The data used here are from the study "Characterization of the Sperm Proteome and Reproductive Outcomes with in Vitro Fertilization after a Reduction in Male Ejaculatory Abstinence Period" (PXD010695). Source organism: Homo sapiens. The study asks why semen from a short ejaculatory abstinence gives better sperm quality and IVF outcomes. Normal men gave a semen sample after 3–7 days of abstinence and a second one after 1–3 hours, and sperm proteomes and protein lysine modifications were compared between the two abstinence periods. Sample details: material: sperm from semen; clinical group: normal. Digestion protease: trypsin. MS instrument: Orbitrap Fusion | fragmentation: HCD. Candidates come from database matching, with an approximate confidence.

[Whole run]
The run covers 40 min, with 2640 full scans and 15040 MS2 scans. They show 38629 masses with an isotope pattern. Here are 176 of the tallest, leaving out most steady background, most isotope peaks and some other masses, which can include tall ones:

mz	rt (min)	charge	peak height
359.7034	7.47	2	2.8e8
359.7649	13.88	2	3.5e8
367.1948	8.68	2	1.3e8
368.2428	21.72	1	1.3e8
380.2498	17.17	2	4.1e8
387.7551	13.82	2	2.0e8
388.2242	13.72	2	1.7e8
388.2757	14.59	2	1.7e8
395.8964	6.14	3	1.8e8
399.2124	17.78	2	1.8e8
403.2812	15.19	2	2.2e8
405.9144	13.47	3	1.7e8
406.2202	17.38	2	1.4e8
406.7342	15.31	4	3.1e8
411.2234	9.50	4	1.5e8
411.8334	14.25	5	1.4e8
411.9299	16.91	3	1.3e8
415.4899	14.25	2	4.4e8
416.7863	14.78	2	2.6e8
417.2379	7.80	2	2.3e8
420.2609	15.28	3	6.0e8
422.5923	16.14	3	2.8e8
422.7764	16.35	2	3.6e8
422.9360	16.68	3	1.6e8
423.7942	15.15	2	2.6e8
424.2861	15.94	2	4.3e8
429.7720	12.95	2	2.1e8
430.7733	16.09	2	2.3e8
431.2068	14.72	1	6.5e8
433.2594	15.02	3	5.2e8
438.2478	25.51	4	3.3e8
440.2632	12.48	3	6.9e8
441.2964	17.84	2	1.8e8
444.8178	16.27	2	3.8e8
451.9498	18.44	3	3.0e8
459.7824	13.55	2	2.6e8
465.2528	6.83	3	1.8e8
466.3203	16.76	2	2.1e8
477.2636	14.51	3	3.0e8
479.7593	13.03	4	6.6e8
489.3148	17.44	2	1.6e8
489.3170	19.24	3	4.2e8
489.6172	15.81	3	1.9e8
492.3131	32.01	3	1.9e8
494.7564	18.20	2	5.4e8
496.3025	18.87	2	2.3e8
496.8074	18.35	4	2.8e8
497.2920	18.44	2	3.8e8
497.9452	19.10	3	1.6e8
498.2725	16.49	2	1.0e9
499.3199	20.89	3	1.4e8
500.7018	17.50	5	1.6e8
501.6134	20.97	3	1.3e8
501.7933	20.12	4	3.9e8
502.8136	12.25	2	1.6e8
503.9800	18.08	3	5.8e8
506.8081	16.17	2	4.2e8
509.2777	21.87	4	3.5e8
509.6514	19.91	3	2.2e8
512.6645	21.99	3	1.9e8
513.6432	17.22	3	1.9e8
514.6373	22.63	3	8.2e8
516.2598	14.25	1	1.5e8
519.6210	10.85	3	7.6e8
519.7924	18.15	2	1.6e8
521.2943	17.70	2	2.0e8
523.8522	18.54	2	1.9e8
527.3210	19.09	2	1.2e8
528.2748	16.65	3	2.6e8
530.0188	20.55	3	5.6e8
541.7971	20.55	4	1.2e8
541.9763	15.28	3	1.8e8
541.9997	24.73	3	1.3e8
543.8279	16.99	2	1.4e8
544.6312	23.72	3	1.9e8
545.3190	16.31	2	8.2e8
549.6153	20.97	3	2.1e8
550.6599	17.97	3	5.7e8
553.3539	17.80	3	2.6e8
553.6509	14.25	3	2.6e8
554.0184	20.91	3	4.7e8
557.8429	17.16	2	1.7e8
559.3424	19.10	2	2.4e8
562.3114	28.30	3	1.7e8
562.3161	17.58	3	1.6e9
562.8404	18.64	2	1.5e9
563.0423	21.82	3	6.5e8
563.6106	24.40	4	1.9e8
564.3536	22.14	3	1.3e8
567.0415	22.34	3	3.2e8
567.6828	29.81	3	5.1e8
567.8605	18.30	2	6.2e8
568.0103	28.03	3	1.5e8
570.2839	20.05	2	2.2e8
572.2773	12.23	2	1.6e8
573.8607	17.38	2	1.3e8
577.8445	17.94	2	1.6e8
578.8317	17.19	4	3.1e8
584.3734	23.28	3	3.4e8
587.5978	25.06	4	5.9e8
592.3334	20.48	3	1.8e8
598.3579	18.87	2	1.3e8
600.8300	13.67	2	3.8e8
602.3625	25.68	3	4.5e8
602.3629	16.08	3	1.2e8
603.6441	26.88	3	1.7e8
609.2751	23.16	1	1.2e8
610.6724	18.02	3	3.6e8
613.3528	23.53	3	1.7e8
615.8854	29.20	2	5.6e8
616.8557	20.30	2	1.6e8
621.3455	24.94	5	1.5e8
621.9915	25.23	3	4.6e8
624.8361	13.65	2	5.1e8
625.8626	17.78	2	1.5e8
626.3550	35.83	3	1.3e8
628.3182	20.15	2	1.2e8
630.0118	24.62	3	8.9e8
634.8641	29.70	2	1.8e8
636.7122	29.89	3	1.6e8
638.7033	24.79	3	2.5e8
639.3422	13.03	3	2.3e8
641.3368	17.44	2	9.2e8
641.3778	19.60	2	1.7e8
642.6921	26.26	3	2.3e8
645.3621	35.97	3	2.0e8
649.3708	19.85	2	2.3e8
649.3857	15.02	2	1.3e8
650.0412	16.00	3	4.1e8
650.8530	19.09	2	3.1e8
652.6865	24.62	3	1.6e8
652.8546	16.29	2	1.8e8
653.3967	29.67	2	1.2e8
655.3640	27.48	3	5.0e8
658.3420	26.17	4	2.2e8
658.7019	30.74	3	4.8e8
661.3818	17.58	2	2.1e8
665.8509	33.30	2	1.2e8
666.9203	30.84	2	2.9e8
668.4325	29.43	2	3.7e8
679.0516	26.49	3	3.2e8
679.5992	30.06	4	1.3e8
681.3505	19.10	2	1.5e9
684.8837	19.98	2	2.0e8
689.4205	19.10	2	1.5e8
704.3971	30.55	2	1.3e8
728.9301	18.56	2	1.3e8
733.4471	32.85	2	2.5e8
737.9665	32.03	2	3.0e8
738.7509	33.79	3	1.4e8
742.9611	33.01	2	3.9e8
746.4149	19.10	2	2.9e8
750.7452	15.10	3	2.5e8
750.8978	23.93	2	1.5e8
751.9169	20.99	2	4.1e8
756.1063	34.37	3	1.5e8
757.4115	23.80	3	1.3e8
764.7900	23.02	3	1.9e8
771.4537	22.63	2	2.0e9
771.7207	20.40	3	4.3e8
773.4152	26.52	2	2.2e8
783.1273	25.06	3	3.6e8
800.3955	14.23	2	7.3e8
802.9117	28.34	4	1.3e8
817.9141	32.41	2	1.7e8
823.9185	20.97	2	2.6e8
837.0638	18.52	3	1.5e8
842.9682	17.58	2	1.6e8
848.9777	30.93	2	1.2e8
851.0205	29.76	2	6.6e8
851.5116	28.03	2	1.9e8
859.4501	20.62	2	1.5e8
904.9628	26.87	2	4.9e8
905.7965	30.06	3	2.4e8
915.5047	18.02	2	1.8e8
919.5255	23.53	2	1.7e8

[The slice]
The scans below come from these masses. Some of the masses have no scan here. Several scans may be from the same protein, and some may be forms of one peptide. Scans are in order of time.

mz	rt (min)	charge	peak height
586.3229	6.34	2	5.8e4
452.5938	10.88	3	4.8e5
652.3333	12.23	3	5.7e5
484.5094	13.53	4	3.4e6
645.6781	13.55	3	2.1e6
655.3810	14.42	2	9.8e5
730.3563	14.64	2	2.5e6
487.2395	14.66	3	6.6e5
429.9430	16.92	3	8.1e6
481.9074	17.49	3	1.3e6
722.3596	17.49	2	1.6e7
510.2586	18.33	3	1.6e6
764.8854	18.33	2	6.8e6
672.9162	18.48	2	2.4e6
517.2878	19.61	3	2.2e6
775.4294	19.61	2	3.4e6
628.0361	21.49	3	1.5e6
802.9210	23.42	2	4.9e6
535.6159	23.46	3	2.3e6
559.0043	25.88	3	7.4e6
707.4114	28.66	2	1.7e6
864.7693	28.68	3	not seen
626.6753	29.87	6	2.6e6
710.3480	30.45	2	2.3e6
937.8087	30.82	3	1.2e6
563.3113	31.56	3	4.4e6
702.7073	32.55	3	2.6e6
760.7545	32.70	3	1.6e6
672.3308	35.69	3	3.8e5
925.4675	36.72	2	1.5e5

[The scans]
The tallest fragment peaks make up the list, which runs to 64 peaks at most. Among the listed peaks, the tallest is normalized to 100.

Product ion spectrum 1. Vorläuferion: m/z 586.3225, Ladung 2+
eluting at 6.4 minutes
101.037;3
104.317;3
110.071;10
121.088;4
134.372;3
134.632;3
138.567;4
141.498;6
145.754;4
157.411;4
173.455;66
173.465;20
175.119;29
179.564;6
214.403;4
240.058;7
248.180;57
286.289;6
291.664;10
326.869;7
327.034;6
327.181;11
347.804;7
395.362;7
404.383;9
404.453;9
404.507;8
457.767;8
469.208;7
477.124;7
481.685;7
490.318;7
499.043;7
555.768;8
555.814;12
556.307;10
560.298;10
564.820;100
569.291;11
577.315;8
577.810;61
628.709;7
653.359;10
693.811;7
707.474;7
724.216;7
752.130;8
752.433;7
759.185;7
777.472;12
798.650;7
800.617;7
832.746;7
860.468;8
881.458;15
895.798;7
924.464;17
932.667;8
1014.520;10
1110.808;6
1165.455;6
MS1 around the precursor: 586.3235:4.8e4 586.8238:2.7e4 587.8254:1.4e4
Peak identities: none made
Leading candidate: unidentified

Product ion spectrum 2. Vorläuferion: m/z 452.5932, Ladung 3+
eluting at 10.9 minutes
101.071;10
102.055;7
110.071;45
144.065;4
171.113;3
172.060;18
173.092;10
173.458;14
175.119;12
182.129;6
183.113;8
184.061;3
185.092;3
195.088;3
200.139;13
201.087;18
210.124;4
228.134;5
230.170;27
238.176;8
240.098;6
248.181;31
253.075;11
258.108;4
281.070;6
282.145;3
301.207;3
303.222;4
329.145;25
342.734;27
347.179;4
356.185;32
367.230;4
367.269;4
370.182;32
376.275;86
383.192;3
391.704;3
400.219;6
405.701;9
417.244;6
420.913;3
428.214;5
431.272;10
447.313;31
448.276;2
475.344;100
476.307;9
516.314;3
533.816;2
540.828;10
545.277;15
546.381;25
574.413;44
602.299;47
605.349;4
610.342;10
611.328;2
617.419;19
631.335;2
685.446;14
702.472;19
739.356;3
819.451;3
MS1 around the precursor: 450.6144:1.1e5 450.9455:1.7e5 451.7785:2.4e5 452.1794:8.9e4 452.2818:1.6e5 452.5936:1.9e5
Peak identities: 376.275 is y1+ | 602.299 is b4+ | 110.071 is Imm-H | 370.182 is b5++ | 447.313 is y2+ | 230.170 is intact tag | 546.381 is y3+ | 617.419 is y4+ | 545.277 is b3+ | 405.701 is b6++ | 102.055 is Imm-E | 739.356 is b5+ | 301.207 is b1+
Leading candidate: [+229.1629]-AEDGHAVAK[+229.1629]
Assignment confidence: near certain, 99%
Protein: Lamin-B2 (LMNB2, Q03252)

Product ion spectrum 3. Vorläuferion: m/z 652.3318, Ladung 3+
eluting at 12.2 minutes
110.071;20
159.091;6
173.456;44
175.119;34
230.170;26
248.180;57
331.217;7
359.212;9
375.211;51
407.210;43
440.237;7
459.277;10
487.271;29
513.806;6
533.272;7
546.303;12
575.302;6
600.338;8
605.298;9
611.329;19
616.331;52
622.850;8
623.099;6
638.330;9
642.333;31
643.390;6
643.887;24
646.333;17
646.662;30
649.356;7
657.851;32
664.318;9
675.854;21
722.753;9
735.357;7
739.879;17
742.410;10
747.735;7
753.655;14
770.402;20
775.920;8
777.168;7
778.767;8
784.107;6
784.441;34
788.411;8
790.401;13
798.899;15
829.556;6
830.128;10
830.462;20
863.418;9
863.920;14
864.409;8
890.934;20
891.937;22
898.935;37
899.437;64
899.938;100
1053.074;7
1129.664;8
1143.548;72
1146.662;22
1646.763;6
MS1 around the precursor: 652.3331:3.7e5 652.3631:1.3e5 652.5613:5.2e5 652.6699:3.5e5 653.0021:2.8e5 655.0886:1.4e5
Peak identities: 175.119 is y1+ | 646.662 is p-NH3+++ | 230.170 is intact tag | 675.854 is b8++ | 890.934 is b12++ | 611.329 is b7++ | 646.333 is y9++ | 739.879 is b9++ | 798.899 is y12++ | 790.401 is b10++ | 546.303 is y7++ | 605.298 is y5+ | 359.212 is b1+ | 664.318 is b4+ | 864.409 is b6+ | 533.272 is b3+ | 735.357 is b5+ | 331.217 is a1+
Leading candidate: [+229.1629]-ESSMAEK[+229.1629]EQTSNR
Assignment confidence: very likely, 90%
Protein: Polyamine-modulated factor 1-binding protein 1 (PMFBP1, Q8TBY8)

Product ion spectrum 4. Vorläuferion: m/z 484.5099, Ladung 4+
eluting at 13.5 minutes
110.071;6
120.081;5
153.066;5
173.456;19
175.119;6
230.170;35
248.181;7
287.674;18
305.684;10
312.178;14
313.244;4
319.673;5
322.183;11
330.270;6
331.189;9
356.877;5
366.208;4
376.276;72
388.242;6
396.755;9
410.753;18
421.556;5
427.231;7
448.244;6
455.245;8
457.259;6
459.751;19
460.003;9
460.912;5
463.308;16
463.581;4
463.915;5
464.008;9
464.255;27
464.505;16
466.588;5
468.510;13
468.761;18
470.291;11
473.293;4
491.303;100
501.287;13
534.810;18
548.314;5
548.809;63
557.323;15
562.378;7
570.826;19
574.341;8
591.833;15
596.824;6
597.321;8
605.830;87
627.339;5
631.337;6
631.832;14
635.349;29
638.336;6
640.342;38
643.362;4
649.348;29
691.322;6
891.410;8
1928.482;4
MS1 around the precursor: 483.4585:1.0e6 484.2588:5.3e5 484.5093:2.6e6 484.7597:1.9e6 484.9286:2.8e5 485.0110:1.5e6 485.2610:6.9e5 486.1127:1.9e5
Peak identities: 491.303 is y2+ | 605.830 is b8++ | 376.276 is y1+ | 548.809 is b7++ | 640.342 is b9-H2O++ | 230.170 is intact tag | 649.348 is b9++ | 468.761 is p-CH4SO++++ 13C | 410.753 is b5++ | 287.674 is y3-CH4SO++ | 468.510 is p-CH4SO++++ | 305.684 is b3++ | 597.321 is b8-NH3++ | 574.341 is y3-CH4SO+ | 596.824 is b8-H2O++ | 110.071 is Imm-H | 638.336 is y3+ | 120.081 is Imm-F | 319.673 is y3++ | 473.293 is y2-H2O+ | 366.208 is b7+++
Leading candidate: [+229.1629]-SHRPIFENSM[+15.9949]DK[+229.1629]
Assignment confidence: near certain, 99%
Protein: Spermatogenesis-associated protein 6 (SPATA6, Q9NWH7)

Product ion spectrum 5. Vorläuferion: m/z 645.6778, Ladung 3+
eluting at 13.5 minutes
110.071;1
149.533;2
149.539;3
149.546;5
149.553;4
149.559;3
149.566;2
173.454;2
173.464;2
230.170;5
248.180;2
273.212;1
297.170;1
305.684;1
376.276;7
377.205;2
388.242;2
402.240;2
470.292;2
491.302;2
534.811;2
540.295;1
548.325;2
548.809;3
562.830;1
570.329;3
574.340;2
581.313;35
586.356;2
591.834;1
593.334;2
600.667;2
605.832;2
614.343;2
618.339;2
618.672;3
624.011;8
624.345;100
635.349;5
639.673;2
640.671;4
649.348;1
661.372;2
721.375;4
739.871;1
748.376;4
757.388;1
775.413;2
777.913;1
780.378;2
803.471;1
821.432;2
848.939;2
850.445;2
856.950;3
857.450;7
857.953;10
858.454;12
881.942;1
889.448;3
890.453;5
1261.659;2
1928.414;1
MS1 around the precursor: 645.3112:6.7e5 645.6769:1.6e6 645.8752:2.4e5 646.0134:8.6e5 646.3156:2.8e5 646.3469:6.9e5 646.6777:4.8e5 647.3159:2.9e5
The same neutral mass as scan 4, at another charge and at about the same time. Recurring here: that scan's b3++, b7++, b8++, b9++, y1+ and y2+.
Peak identities: 624.345 is p-CH4SO+++ | 376.276 is y1+ | 230.170 is intact tag | 548.809 is b7++ | 491.302 is y2+ | 1261.659 is y9-CH4SO+ | 661.372 is y4-CH4SO+ | 639.673 is p-H2O+++ | 775.413 is y5-CH4SO+ | 605.832 is b8++ | 402.240 is b5-NH3++ | 780.378 is b11++ | 593.334 is b3-NH3+ | 574.340 is y3-CH4SO+ | 649.348 is b9++ | 305.684 is b3++ | 540.295 is b7-NH3++ | 110.071 is Imm-H | 803.471 is b5-NH3+ | 297.170 is b3-NH3++
Leading candidate: [+229.1629]-SHRPIFENSM[+15.9949]DK[+229.1629]
Assignment confidence: very likely, 90%
Protein: Spermatogenesis-associated protein 6 (SPATA6, Q9NWH7)

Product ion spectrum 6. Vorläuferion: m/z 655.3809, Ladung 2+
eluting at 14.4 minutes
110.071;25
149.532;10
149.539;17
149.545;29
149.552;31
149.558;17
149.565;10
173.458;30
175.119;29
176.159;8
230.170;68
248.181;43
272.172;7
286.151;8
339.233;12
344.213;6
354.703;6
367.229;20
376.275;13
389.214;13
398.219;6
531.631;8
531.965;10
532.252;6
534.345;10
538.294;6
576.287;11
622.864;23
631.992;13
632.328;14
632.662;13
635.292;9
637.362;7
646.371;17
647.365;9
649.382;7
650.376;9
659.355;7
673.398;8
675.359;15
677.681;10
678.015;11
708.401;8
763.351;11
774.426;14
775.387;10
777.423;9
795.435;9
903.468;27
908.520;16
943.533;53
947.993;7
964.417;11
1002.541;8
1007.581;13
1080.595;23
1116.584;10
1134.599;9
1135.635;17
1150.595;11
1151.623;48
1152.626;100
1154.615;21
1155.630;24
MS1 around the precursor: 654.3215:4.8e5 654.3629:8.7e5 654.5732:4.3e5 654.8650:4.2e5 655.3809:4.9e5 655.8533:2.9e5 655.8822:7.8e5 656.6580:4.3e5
Peak identities: 230.170 is intact tag | 943.533 is y9+ | 175.119 is y1+ | 110.071 is Imm-H | 367.229 is b1+ | 1135.635 is b9+ | 646.371 is p-H2O++ | 908.520 is b7+ | 389.214 is b6-H2O++ | 1007.581 is b8+ | 339.233 is a1+ | 795.435 is b6+ | 777.423 is b6-H2O+ | 708.401 is b5+ | 286.151 is y2-NH3+ | 673.398 is y6+ | 637.362 is b4+ | 398.219 is b6++ | 354.703 is b5++ | 538.294 is b3+
Leading candidate: [+229.1629]-HGNVASLVQR
Assignment confidence: near certain, 99%
Protein: CD2-associated protein (CD2AP, Q9Y5K6)
Likely interfering peptide: [+229.1629]-EEM[+15.9949]QSNVEVVHTYR/3 at m/z 655.99, with 576.287 is y4+ | 635.292 is b3+ | 675.359 is y5+ | 763.351 is b4+ | 774.426 is y6+ | 903.468 is y7+ | 1002.541 is y8+ | 1116.584 is y9+

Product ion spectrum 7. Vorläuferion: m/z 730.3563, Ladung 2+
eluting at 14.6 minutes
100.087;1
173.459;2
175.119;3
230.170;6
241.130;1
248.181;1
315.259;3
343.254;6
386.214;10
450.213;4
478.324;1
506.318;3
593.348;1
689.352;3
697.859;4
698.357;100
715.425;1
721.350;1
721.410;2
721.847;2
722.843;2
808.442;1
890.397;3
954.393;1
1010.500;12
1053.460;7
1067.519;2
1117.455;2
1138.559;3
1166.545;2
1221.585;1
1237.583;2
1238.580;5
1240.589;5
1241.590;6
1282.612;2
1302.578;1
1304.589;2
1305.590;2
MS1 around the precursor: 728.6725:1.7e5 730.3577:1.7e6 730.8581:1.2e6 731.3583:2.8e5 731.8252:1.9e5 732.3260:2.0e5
Peak identities: 698.357 is p-CH4SO++ | 1010.500 is b7+ | 386.214 is y4-CH4SO+ | 1053.460 is y10-CH4SO+ | 230.170 is intact tag | 343.254 is b1+ | 450.213 is y4+ | 315.259 is a1+ | 175.119 is y1+ | 1138.559 is b9+ | 506.318 is b2+ | 890.397 is y9-CH4SO+ | 721.410 is b4+ | 1067.519 is b8+ | 1117.455 is y10+ | 721.847 is p-NH3++ | 808.442 is b5+ | 593.348 is b3+ | 478.324 is a2+ | 721.350 is p-H2O++ | 954.393 is y9+
Leading candidate: [+229.1629]-LYSQSSDGAM[+15.9949]R
Assignment confidence: near certain, 99%
Protein: Interferon-inducible GTPase 5 (IRGC, Q6NXR0)

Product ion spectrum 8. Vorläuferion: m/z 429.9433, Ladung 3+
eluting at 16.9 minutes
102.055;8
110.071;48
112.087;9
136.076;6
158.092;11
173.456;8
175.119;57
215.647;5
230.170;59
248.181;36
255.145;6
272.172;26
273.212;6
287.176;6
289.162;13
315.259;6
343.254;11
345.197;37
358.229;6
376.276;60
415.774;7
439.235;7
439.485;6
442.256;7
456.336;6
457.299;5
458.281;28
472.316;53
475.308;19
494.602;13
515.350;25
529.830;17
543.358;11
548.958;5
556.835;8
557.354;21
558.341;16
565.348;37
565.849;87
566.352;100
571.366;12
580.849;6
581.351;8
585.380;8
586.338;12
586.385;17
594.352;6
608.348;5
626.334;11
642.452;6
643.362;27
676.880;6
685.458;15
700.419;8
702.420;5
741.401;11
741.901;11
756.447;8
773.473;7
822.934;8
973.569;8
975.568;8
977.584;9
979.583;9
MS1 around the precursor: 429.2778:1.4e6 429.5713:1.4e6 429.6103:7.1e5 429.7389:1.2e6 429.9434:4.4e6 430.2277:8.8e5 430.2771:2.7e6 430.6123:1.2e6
Peak identities: 230.170 is intact tag | 175.119 is y1+ | 472.316 is y6++ | 345.197 is b1+ | 458.281 is b2+ | 643.362 is b4+ | 515.350 is y2-NH3+ | 557.354 is b6++ | 558.341 is a3+ | 685.458 is y4-NH3+ | 586.338 is b3+ | 626.334 is b4-NH3+ | 158.092 is y1-NH3+ | 112.087 is Imm-R-NH3 | 756.447 is b5+ | 415.774 is y5++
Leading candidate: [+229.1629]-DIQGLK[+229.1629]R
Assignment confidence: near certain, 99%
Protein: Cilia- and flagella-associated protein 57 (CFAP57, Q96MR6)

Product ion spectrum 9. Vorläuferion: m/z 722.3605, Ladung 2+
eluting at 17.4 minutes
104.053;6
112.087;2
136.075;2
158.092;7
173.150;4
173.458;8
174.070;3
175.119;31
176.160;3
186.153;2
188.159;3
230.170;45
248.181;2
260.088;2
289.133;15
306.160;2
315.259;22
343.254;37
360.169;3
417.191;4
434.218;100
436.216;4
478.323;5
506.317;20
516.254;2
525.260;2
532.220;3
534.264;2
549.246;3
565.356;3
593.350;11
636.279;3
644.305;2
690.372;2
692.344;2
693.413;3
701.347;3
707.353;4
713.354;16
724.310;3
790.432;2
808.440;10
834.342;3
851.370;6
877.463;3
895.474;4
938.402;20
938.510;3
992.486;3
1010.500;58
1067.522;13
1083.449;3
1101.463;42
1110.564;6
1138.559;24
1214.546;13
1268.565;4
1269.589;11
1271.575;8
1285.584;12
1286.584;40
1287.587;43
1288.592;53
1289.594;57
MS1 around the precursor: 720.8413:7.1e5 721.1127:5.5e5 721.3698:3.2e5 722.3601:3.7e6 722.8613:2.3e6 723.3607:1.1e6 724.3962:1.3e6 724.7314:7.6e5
Compared with scan 7, the neutral mass is about 15.99 Da lighter. The peaks in common include scan 7's b1+, b2+, b3+, b5+, b7+, b8+, b9+ and y1+. Shifted by that mass: that scan's y4+ to 434.218, y9+ to 938.402, y10+ to 1101.463.
Peak identities: 434.218 is y4+ | 1010.500 is b7+ | 230.170 is intact tag | 1101.463 is y10+ | 343.254 is b1+ | 175.119 is y1+ | 1138.559 is b9+ | 315.259 is a1+ | 938.402 is y9+ | 506.317 is b2+ | 713.354 is p-H2O++ | 289.133 is y2-NH3+ | 1067.522 is b8+ | 1269.589 is b10+ | 593.350 is b3+ | 808.440 is b5+ | 158.092 is y1-NH3+ | 851.370 is y8+ | 104.053 is Imm-M | 1110.564 is a9+ | 478.323 is a2+ | 417.191 is y4-NH3+ | 895.474 is b6+ | 877.463 is b6-H2O+ | 834.342 is y8-NH3+ | 1083.449 is y10-H2O+ | 636.279 is y6+ | 549.246 is y5+ | 532.220 is y5-NH3+ | 565.356 is a3+ | 992.486 is b7-H2O+ | 360.169 is y3-NH3+ | 260.088 is int SDG | 306.160 is y2+ | 112.087 is Imm-R-NH3 | 136.075 is Imm-Y | 790.432 is b5-H2O+
Leading candidate: [+229.1629]-LYSQSSDGAMR
Assignment confidence: near certain, 99%
Protein: Interferon-inducible GTPase 5 (IRGC, Q6NXR0)

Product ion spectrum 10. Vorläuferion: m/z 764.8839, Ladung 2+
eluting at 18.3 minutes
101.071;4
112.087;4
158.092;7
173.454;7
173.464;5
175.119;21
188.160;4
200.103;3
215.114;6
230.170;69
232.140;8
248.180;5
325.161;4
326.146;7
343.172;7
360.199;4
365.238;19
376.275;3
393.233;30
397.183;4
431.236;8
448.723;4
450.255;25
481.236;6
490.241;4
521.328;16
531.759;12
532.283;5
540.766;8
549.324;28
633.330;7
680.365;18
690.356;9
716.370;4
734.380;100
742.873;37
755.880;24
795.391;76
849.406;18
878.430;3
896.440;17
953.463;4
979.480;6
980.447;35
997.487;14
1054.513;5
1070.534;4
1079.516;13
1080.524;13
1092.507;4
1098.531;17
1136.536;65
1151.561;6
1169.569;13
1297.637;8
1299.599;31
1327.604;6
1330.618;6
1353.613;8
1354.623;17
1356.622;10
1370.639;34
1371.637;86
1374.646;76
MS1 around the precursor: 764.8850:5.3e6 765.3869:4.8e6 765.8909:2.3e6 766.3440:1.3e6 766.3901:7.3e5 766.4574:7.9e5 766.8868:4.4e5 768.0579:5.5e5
Peak identities: 734.380 is y7+ | 795.391 is b5+ | 230.170 is intact tag | 1136.536 is y11+ | 980.447 is y9+ | 393.233 is b1+ | 549.324 is b3+ | 450.255 is b2+ | 755.880 is p-H2O++ | 175.119 is y1+ | 365.238 is a1+ | 680.365 is b4+ | 849.406 is y8+ | 896.440 is b6+ | 1098.531 is b8+ | 521.328 is a3+ | 997.487 is b7+ | 1169.569 is b9+ | 1080.524 is b8-H2O+ | 1079.516 is y10+ | 232.140 is y2+ | 431.236 is y4+ | 1297.637 is b10+ | 158.092 is y1-NH3+ | 343.172 is y3-NH3+ | 633.330 is y6+ | 979.480 is b7-H2O+ | 215.114 is y2-NH3+ | 1151.561 is b9-H2O+ | 532.283 is y5+ | 1070.534 is a8+ | 360.199 is y3+ | 112.087 is Imm-R-NH3 | 716.370 is y7-H2O+ | 101.071 is Imm-Q | 200.103 is int AQ | 878.430 is b6-H2O+
Leading candidate: [+229.1629]-YGVMDTTTAQGR
Assignment confidence: near certain, 99%
Protein: Dehydrogenase/reductase SDR family member 7B (DHRS7B, Q6IAN0)

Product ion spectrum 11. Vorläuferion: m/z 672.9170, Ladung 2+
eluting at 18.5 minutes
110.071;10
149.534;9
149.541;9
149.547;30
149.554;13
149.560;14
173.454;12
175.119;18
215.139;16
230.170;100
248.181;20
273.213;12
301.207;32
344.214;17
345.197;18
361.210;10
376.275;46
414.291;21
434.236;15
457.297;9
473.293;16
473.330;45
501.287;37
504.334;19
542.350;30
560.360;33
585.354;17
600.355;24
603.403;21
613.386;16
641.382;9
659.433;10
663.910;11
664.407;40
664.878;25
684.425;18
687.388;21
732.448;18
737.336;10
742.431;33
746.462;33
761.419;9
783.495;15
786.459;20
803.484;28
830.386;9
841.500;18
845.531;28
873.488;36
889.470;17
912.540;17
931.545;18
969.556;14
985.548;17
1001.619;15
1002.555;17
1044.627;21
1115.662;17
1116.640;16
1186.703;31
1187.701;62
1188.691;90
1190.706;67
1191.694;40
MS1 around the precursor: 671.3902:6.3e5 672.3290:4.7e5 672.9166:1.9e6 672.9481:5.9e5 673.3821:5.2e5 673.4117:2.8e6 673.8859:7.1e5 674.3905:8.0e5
Peak identities: 230.170 is intact tag | 376.275 is y1+ | 664.407 is p-NH3++ | 742.431 is b5+ | 301.207 is b1+ | 542.350 is b3+ | 803.484 is y5+ | 1044.627 is y7+ | 414.291 is b2+ | 603.403 is y3+ | 786.459 is y5-NH3+ | 504.334 is y2+ | 931.545 is y6+ | 732.448 is y4+ | 841.500 is b6+ | 613.386 is b4+ | 969.556 is b7+ | 273.213 is a1+ | 663.910 is p-H2O++
Leading candidate: [+229.1629]-ALQAEVQK[+229.1629]
Assignment confidence: near certain, 99%
Protein: Polyamine-modulated factor 1-binding protein 1 (PMFBP1, Q8TBY8)

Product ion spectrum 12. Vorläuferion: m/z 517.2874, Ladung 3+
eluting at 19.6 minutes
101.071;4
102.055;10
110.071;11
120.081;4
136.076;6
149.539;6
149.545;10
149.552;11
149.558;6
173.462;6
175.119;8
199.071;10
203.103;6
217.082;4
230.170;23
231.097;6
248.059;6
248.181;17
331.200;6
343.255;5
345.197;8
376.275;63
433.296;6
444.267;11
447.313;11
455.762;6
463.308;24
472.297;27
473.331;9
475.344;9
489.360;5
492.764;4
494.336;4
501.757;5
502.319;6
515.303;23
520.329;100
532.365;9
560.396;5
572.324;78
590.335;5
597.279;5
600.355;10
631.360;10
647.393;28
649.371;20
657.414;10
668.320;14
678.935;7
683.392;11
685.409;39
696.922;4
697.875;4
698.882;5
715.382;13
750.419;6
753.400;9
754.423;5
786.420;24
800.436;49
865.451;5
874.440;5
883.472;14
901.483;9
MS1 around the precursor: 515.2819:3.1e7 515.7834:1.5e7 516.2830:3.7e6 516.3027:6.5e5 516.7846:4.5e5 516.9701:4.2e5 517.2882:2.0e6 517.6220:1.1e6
Peak identities: 520.329 is y3+ | 572.324 is b4+ | 376.275 is y1+ | 800.436 is b6+ | 685.409 is b5+ | 463.308 is y2+ | 230.170 is intact tag | 515.303 is b3+ | 649.371 is y4+ | 883.472 is b7-H2O+ | 444.267 is b2+ | 102.055 is Imm-E | 657.414 is a5+ | 631.360 is y4-H2O+ | 199.071 is int DT-H2O | 901.483 is b7+ | 345.197 is b1+ | 502.319 is y3-H2O+ | 750.419 is y5+ | 231.097 is int TE | 203.103 is int TE-CO | 865.451 is y6+ | 217.082 is int DT
Leading candidate: [+229.1629]-DVAGLDTEGSK[+229.1629]
Assignment confidence: near certain, 99%
Protein: C-Jun-amino-terminal kinase-interacting protein 4 (SPAG9, O60271)

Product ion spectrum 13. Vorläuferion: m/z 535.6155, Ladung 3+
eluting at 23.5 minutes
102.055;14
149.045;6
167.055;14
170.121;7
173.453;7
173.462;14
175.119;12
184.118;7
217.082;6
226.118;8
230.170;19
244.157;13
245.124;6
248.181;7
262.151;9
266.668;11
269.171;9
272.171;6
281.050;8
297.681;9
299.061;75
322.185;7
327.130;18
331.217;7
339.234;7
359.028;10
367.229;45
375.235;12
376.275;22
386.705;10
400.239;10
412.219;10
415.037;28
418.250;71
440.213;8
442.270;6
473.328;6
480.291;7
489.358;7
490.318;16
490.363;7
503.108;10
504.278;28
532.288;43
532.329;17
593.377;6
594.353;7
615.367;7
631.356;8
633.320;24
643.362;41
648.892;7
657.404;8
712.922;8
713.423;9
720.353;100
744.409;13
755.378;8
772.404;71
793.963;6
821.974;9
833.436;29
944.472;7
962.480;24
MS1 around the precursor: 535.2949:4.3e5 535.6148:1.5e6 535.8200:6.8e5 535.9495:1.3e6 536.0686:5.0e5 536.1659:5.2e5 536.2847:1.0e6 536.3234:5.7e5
Peak identities: 720.353 is y6+ | 418.250 is b2+ | 772.404 is b5+ | 643.362 is b4+ | 833.436 is y7+ | 504.278 is y4+ | 633.320 is y5+ | 962.480 is y8+ | 230.170 is intact tag | 102.055 is Imm-E | 744.409 is a5+ | 375.235 is y3+ | 175.119 is y1+ | 400.239 is b2-H2O+ | 262.151 is y2+ | 226.118 is int PQ | 755.378 is b5-NH3+ | 944.472 is y8-H2O+ | 615.367 is a4+ | 331.217 is b1+ | 217.082 is int SE | 245.124 is y2-NH3+
Leading candidate: [+229.1629]-TSPQELSEELSR
Assignment confidence: near certain, 99%
Protein: E3 ubiquitin-protein ligase NEDD4-like (NEDD4L, Q96PU5)

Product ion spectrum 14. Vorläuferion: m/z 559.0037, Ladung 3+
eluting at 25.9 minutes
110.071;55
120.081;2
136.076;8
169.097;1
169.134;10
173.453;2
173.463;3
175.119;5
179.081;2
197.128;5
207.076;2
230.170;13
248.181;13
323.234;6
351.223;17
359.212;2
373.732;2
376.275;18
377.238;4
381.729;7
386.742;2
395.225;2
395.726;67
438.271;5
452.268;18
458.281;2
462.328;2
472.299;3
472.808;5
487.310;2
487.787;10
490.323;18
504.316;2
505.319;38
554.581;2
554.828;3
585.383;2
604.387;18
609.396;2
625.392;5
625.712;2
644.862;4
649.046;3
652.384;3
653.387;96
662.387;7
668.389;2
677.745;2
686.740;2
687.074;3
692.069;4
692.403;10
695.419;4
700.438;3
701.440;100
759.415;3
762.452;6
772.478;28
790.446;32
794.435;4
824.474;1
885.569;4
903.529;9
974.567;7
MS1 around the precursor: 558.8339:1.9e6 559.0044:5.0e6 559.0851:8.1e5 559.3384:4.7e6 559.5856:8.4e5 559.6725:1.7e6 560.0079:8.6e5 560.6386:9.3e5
Peak identities: 701.440 is y4+ | 653.387 is b3+ | 395.726 is b4++ | 110.071 is Imm-H | 505.319 is y2+ | 790.446 is b4+ | 772.478 is y5+ | 490.323 is b2+ | 604.387 is y3+ | 376.275 is y1+ | 452.268 is b5++ | 351.223 is y4++ | 230.170 is intact tag | 487.787 is b6++ | 169.134 is int PV-CO | 903.529 is b5+ | 136.076 is Imm-Y | 974.567 is b6+ | 762.452 is a4+ | 197.128 is int PV | 625.392 is a3+ | 377.238 is b1+ | 885.569 is y6+ | 487.310 is y2-H2O+ | 120.081 is Imm-F | 462.328 is a2+ | 386.742 is y5++ | 169.097 is int AP
Leading candidate: [+229.1629]-FIYHLAPVEK[+229.1629]
Assignment confidence: near certain, 99%
Protein: Spermatogenesis-associated protein 6 (SPATA6, Q9NWH7)

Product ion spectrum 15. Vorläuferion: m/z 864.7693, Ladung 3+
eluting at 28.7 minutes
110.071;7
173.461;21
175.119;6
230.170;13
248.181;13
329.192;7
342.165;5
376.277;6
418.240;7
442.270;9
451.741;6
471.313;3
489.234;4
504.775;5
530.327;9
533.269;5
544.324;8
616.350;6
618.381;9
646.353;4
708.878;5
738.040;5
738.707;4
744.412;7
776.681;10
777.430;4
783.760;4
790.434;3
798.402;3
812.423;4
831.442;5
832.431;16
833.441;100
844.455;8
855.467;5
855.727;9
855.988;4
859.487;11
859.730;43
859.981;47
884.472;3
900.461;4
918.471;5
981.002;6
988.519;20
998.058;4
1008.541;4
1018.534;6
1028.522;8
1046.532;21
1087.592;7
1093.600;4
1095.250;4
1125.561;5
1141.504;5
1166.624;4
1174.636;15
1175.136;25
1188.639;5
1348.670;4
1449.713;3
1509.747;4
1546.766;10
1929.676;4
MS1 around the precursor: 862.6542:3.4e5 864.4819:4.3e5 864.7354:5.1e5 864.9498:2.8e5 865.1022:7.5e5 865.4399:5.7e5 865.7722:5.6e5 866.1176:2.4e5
Peak identities: 1046.532 is b8+ | 988.519 is y9+ | 832.431 is y7+ | 230.170 is intact tag | 1546.766 is y14+ | 1028.522 is b8-H2O+ | 1087.592 is y10+ | 418.240 is y4+ | 744.412 is b5+ | 175.119 is y1+ | 616.350 is b4+ | 1018.534 is a8+ | 918.471 is b7+ | 1188.639 is y11+ | 831.442 is b6+ | 533.269 is y5+ | 1348.670 is y12+ | 646.353 is y6+ | 900.461 is b7-H2O+ | 1449.713 is y13+
Leading candidate: [+229.1629]-VASEQSSQPTC[+57.0215]TVGVWIDVGSR
Assignment confidence: near certain, 99%
Protein: Cytochrome b-c1 complex subunit 1, mitochondrial (UQCRC1, P31930)

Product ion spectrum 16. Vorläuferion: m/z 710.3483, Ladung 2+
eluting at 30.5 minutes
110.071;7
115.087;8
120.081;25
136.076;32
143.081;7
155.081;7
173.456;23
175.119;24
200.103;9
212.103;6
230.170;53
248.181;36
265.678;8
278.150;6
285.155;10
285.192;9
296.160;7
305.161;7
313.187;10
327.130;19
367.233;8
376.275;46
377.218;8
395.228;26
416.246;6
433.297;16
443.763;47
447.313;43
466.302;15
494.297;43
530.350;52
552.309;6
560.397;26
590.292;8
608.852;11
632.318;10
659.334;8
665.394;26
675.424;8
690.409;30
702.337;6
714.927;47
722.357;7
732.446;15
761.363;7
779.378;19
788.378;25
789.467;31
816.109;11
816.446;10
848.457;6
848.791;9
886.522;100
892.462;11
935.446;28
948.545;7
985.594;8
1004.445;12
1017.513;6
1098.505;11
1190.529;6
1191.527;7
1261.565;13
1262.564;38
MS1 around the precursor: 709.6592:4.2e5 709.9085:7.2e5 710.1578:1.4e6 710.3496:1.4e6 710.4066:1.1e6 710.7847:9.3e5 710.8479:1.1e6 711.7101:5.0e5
Peak identities: 230.170 is intact tag | 136.076 is Imm-Y | 935.446 is b5+ | 120.081 is Imm-F | 788.378 is b4+ | 175.119 is y1+ | 1004.445 is y7+ | 1098.505 is b6+ | 632.318 is y4+ | 659.334 is b3+ | 305.161 is y2-NH3+ | 761.363 is y5+ | 416.246 is b1+
Leading candidate: [+229.1629]-WNEEFYFR
Assignment confidence: near certain, 99%
Protein: E3 ubiquitin-protein ligase NEDD4-like (NEDD4L, Q96PU5)

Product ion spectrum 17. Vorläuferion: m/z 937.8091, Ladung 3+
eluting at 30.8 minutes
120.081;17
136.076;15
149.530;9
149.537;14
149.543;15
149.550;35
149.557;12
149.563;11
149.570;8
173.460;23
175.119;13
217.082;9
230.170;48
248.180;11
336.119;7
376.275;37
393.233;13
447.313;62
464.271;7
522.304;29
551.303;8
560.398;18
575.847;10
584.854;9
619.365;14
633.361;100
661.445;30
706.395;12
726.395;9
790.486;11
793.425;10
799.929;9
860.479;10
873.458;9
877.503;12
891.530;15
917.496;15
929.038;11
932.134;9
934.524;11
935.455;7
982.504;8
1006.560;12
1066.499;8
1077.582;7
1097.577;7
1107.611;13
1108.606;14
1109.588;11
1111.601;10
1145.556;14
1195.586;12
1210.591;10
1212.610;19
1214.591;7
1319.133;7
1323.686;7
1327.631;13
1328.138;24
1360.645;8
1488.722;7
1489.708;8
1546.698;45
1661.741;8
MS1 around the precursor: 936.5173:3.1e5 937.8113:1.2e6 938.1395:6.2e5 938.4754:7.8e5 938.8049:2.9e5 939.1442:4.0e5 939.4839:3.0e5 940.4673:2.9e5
Peak identities: 633.361 is b7++ | 230.170 is intact tag | 1546.698 is y13+ | 522.304 is y4+ | 120.081 is Imm-F | 136.076 is Imm-Y | 1145.556 is b16++ | 393.233 is b1+ | 175.119 is y1+ | 1210.591 is b17-NH3++ | 793.425 is b5+ | 575.847 is b6++ | 873.458 is b11++ | 932.134 is p-NH3+++ | 799.929 is b10++ | 726.395 is b9++ | 1066.499 is y9+ | 1360.645 is y11+ | 551.303 is b3+ | 1661.741 is y14+ | 982.504 is b13++ | 1319.133 is b19++ | 464.271 is b2+ | 935.455 is y8+
Leading candidate: [+229.1629]-YASIEK[+229.1629]N[+0.9840]GEFFMSPNDFVTR
Assignment confidence: near certain, 99%
Protein: Electrogenic aspartate/glutamate antiporter SLC25A13, mitochondrial (SLC25A13, Q9UJS0)

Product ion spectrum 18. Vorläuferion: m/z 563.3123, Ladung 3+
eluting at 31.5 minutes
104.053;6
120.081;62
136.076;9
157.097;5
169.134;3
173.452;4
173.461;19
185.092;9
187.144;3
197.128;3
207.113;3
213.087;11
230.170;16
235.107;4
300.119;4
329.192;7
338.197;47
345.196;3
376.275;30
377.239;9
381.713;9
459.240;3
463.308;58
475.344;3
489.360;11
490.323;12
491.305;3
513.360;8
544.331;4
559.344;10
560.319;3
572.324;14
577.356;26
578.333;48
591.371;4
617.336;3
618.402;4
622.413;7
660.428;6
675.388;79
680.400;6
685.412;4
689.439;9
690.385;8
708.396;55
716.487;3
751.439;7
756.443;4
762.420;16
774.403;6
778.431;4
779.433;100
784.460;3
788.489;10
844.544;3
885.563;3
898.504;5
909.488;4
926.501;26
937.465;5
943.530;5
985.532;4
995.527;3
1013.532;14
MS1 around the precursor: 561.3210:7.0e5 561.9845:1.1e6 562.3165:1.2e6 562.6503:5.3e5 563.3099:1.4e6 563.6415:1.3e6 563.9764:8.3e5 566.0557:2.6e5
Peak identities: 779.433 is b5+ | 675.388 is y4+ | 120.081 is Imm-F | 463.308 is y2+ | 708.396 is b4+ | 578.333 is y3+ | 338.197 is y4++ | 376.275 is y1+ | 926.501 is b6+ | 577.356 is b3+ | 230.170 is intact tag | 762.420 is y5+ | 1013.532 is b7+ | 490.323 is b2+ | 213.087 is int PD | 559.344 is b3-H2O+ | 381.713 is y5++ | 377.239 is b1+ | 185.092 is int SP | 690.385 is b4-H2O+ | 329.192 is y4-H2O++ | 751.439 is a5+ | 680.400 is a4+ | 104.053 is Imm-M | 157.097 is int SP-CO | 898.504 is a6+ | 985.532 is a7+ | 235.107 is int FS | 909.488 is y6+ | 300.119 is int SPD | 560.319 is y3-H2O+ | 995.527 is b7-H2O+ | 207.113 is int FS-CO
Leading candidate: [+229.1629]-FISMAFSPDSK[+229.1629]
Assignment confidence: near certain, 99%
Protein: Cilia- and flagella-associated protein 57 (CFAP57, Q96MR6)

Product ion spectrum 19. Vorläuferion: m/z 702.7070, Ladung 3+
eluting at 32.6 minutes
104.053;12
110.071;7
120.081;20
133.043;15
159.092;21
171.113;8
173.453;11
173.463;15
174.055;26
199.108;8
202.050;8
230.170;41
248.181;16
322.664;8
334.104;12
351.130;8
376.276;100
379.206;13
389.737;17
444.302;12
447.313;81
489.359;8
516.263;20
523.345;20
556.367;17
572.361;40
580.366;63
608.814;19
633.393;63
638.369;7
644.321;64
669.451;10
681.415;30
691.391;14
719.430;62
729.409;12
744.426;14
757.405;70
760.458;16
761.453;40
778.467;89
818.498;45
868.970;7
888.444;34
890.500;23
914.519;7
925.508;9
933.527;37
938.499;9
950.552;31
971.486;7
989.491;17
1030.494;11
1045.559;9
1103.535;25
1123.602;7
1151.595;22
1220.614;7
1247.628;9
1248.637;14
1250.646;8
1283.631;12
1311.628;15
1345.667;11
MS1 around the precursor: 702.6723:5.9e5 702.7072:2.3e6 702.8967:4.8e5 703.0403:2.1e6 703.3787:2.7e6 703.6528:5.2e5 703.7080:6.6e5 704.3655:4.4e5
Peak identities: 376.276 is y1+ | 447.313 is y2+ | 757.405 is b5+ | 644.321 is b4+ | 633.393 is y3+ | 230.170 is intact tag | 761.453 is y4+ | 888.444 is b6+ | 1103.535 is b8+ | 890.500 is y5+ | 159.092 is Imm-W | 516.263 is b3+ | 989.491 is b7+ | 744.426 is y4-NH3+ | 729.409 is a5+ | 104.053 is Imm-M | 1345.667 is b10+ | 971.486 is b7-H2O+
Leading candidate: [+229.1629]-GNDQIMTNLEQWAK[+229.1629]
Assignment confidence: near certain, 99%
Protein: Polyamine-modulated factor 1-binding protein 1 (PMFBP1, Q8TBY8)

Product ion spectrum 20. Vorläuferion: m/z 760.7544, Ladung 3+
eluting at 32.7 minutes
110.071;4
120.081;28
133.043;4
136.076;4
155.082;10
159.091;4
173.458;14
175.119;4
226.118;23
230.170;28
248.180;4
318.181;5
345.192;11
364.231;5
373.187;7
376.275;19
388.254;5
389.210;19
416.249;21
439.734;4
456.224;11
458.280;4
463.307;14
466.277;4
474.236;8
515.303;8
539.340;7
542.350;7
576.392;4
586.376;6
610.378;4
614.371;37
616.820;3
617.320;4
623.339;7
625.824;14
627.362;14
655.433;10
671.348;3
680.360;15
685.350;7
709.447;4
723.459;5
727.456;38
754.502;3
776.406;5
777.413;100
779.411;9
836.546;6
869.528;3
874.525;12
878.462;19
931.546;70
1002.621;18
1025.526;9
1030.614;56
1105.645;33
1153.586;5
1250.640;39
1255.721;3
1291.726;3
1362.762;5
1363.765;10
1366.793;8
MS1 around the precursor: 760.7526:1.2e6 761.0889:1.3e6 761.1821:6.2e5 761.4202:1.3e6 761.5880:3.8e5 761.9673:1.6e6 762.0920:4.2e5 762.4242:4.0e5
Peak identities: 777.413 is y5+ | 931.546 is b6+ | 1030.614 is b7+ | 1250.640 is y10+ | 727.456 is b4+ | 614.371 is b3+ | 120.081 is Imm-F | 230.170 is intact tag | 226.118 is int PGA | 376.275 is y1+ | 878.462 is y6+ | 389.210 is y5++ | 1002.621 is a7+ | 680.360 is y4+ | 463.307 is y2+ | 625.824 is y10++ | 874.525 is b5+ | 155.082 is int PG | 1025.526 is y7+ | 474.236 is int PGAFT | 515.303 is b2+ | 623.339 is y3+ | 373.187 is int PGAF | 586.376 is a3+ | 318.181 is int LFG | 1153.586 is y9+ | 364.231 is b4++ | 458.280 is b1+ | 466.277 is b6++ | 709.447 is b4-H2O+ | 439.734 is y6++ | 617.320 is y10-H2O++ 13C | 133.043 is Imm-C(cam) | 616.820 is y10-H2O++ | 1255.721 is b10+
Leading candidate: [+229.1629]-K[+100.0160]GVLFGVPGAFTPGC[+57.0215]SK[+229.1629]
Assignment confidence: very likely, 90%
Protein: Peroxiredoxin-5, mitochondrial (PRDX5, P30044)

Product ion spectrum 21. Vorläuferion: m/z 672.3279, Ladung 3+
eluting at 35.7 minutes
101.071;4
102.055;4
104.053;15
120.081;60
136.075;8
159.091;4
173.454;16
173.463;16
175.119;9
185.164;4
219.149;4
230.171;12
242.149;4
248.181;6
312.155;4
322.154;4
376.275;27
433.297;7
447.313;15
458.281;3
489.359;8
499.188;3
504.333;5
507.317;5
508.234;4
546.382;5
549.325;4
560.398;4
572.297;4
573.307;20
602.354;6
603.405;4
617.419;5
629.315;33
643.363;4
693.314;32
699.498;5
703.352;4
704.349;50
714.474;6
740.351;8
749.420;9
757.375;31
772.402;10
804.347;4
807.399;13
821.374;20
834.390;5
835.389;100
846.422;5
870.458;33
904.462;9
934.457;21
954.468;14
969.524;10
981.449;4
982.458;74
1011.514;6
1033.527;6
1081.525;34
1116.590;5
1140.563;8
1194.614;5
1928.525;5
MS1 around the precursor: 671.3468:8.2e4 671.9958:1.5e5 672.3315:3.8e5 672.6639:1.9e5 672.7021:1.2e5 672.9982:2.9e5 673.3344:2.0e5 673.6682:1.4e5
Peak identities: 835.389 is b5+ | 982.458 is b6+ | 120.081 is Imm-F | 704.349 is b4+ | 1081.525 is b7+ | 870.458 is y7-CH4SO+ | 629.315 is y5-CH4SO+ | 693.314 is y5+ | 757.375 is y6-CH4SO+ | 934.457 is y7+ | 573.307 is b3+ | 821.374 is y6+ | 104.053 is Imm-M | 954.468 is a6+ | 807.399 is a5+ | 230.171 is intact tag | 969.524 is y8-CH4SO+ | 175.119 is y1+ | 1033.527 is y8+ | 1116.590 is y9-CH4SO+ | 1194.614 is b8+ | 804.347 is y6-NH3+ | 322.154 is y2+ | 101.071 is Imm-Q | 159.091 is Imm-W | 508.234 is y3+ | 572.297 is y4-CH4SO+ | 242.149 is int LQ | 458.281 is b2+
Leading candidate: [+229.1629]-IDDMMFVLQGQWM[+15.9949]R
Assignment confidence: near certain, 99%
Protein: Cytochrome b-c1 complex subunit 1, mitochondrial (UQCRC1, P31930)

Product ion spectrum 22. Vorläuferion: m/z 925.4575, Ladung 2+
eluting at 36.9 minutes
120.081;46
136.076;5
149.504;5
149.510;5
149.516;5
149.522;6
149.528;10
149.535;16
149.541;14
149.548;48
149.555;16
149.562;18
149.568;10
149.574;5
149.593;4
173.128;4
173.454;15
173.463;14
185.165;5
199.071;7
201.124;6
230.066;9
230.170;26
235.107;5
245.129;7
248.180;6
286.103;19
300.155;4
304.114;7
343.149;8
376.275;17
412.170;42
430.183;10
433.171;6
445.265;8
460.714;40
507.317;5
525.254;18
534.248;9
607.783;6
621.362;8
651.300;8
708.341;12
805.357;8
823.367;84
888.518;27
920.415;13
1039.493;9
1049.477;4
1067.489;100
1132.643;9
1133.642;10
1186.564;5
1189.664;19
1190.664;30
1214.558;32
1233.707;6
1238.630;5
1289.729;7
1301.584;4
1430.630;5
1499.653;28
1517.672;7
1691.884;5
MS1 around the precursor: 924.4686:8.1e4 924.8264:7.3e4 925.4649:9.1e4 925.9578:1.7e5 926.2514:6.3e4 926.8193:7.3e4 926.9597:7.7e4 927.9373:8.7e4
Peak identities: none made
Leading candidate: unknown

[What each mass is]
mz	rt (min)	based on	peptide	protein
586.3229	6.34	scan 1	unknown	-
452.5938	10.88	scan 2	[+229.1629]-AEDGHAVAK[+229.1629]	LMNB2
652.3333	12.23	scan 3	[+229.1629]-ESSMAEK[+229.1629]EQTSNR	PMFBP1
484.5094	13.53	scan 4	[+229.1629]-SHRPIFENSM[+15.9949]DK[+229.1629]	SPATA6
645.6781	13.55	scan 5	[+229.1629]-SHRPIFENSM[+15.9949]DK[+229.1629]	SPATA6
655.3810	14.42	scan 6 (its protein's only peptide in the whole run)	[+229.1629]-HGNVASLVQR	CD2AP (rests on one peptide)
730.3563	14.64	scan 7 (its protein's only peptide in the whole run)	[+229.1629]-LYSQSSDGAM[+15.9949]R	IRGC (rests on one peptide)
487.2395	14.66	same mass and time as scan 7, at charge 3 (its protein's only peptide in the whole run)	[+229.1629]-LYSQSSDGAM[+15.9949]R	IRGC (rests on one peptide)
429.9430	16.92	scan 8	[+229.1629]-DIQGLK[+229.1629]R	CFAP57
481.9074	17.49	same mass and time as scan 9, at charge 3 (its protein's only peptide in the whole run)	[+229.1629]-LYSQSSDGAMR	IRGC (rests on one peptide)
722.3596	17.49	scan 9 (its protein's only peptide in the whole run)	[+229.1629]-LYSQSSDGAMR	IRGC (rests on one peptide)
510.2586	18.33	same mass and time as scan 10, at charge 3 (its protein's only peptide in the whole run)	[+229.1629]-YGVMDTTTAQGR	DHRS7B (rests on one peptide)
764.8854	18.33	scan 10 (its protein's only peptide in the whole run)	[+229.1629]-YGVMDTTTAQGR	DHRS7B (rests on one peptide)
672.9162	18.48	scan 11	[+229.1629]-ALQAEVQK[+229.1629]	PMFBP1
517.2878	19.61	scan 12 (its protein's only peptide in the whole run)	[+229.1629]-DVAGLDTEGSK[+229.1629]	SPAG9 (rests on one peptide)
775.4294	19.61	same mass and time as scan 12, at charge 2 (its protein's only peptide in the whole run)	[+229.1629]-DVAGLDTEGSK[+229.1629]	SPAG9 (rests on one peptide)
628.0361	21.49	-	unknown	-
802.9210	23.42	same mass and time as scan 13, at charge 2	[+229.1629]-TSPQELSEELSR	NEDD4L
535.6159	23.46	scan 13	[+229.1629]-TSPQELSEELSR	NEDD4L
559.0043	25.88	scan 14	[+229.1629]-FIYHLAPVEK[+229.1629]	SPATA6
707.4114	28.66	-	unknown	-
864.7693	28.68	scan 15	[+229.1629]-VASEQSSQPTC[+57.0215]TVGVWIDVGSR	UQCRC1
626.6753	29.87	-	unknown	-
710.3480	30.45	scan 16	[+229.1629]-WNEEFYFR	NEDD4L
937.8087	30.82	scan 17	[+229.1629]-YASIEK[+229.1629]N[+0.9840]GEFFMSPNDFVTR	SLC25A13
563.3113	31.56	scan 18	[+229.1629]-FISMAFSPDSK[+229.1629]	CFAP57
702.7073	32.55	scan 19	[+229.1629]-GNDQIMTNLEQWAK[+229.1629]	PMFBP1
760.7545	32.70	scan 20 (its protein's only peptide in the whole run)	[+229.1629]-K[+100.0160]GVLFGVPGAFTPGC[+57.0215]SK[+229.1629]	PRDX5 (rests on one peptide)
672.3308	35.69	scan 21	[+229.1629]-IDDMMFVLQGQWM[+15.9949]R	UQCRC1
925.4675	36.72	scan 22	unknown	-

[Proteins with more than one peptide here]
- Scans 3, 11 and 19: 3 peptides of Polyamine-modulated factor 1-binding protein 1 (PMFBP1, Q8TBY8). These scans cover residues 460-467, 534-546 and 882-895 of its 1007 residues.
- Scans 4, 5 and 14: 2 peptides of Spermatogenesis-associated protein 6 (SPATA6, Q9NWH7). These scans cover residues 165-174 and 457-468 of its 488 residues.
- Scans 8 and 18: 2 peptides of Cilia- and flagella-associated protein 57 (CFAP57, Q96MR6). These scans cover residues 110-120 and 937-943 of its 1250 residues.
- Scans 13 and 16: 2 peptides of E3 ubiquitin-protein ligase NEDD4-like (NEDD4L, Q96PU5). These scans cover residues 74-81 and 302-313 of its 975 residues.
- Scans 15 and 21: 2 peptides of Cytochrome b-c1 complex subunit 1, mitochondrial (UQCRC1, P31930). These scans cover residues 59-80 and 365-378 of its 480 residues.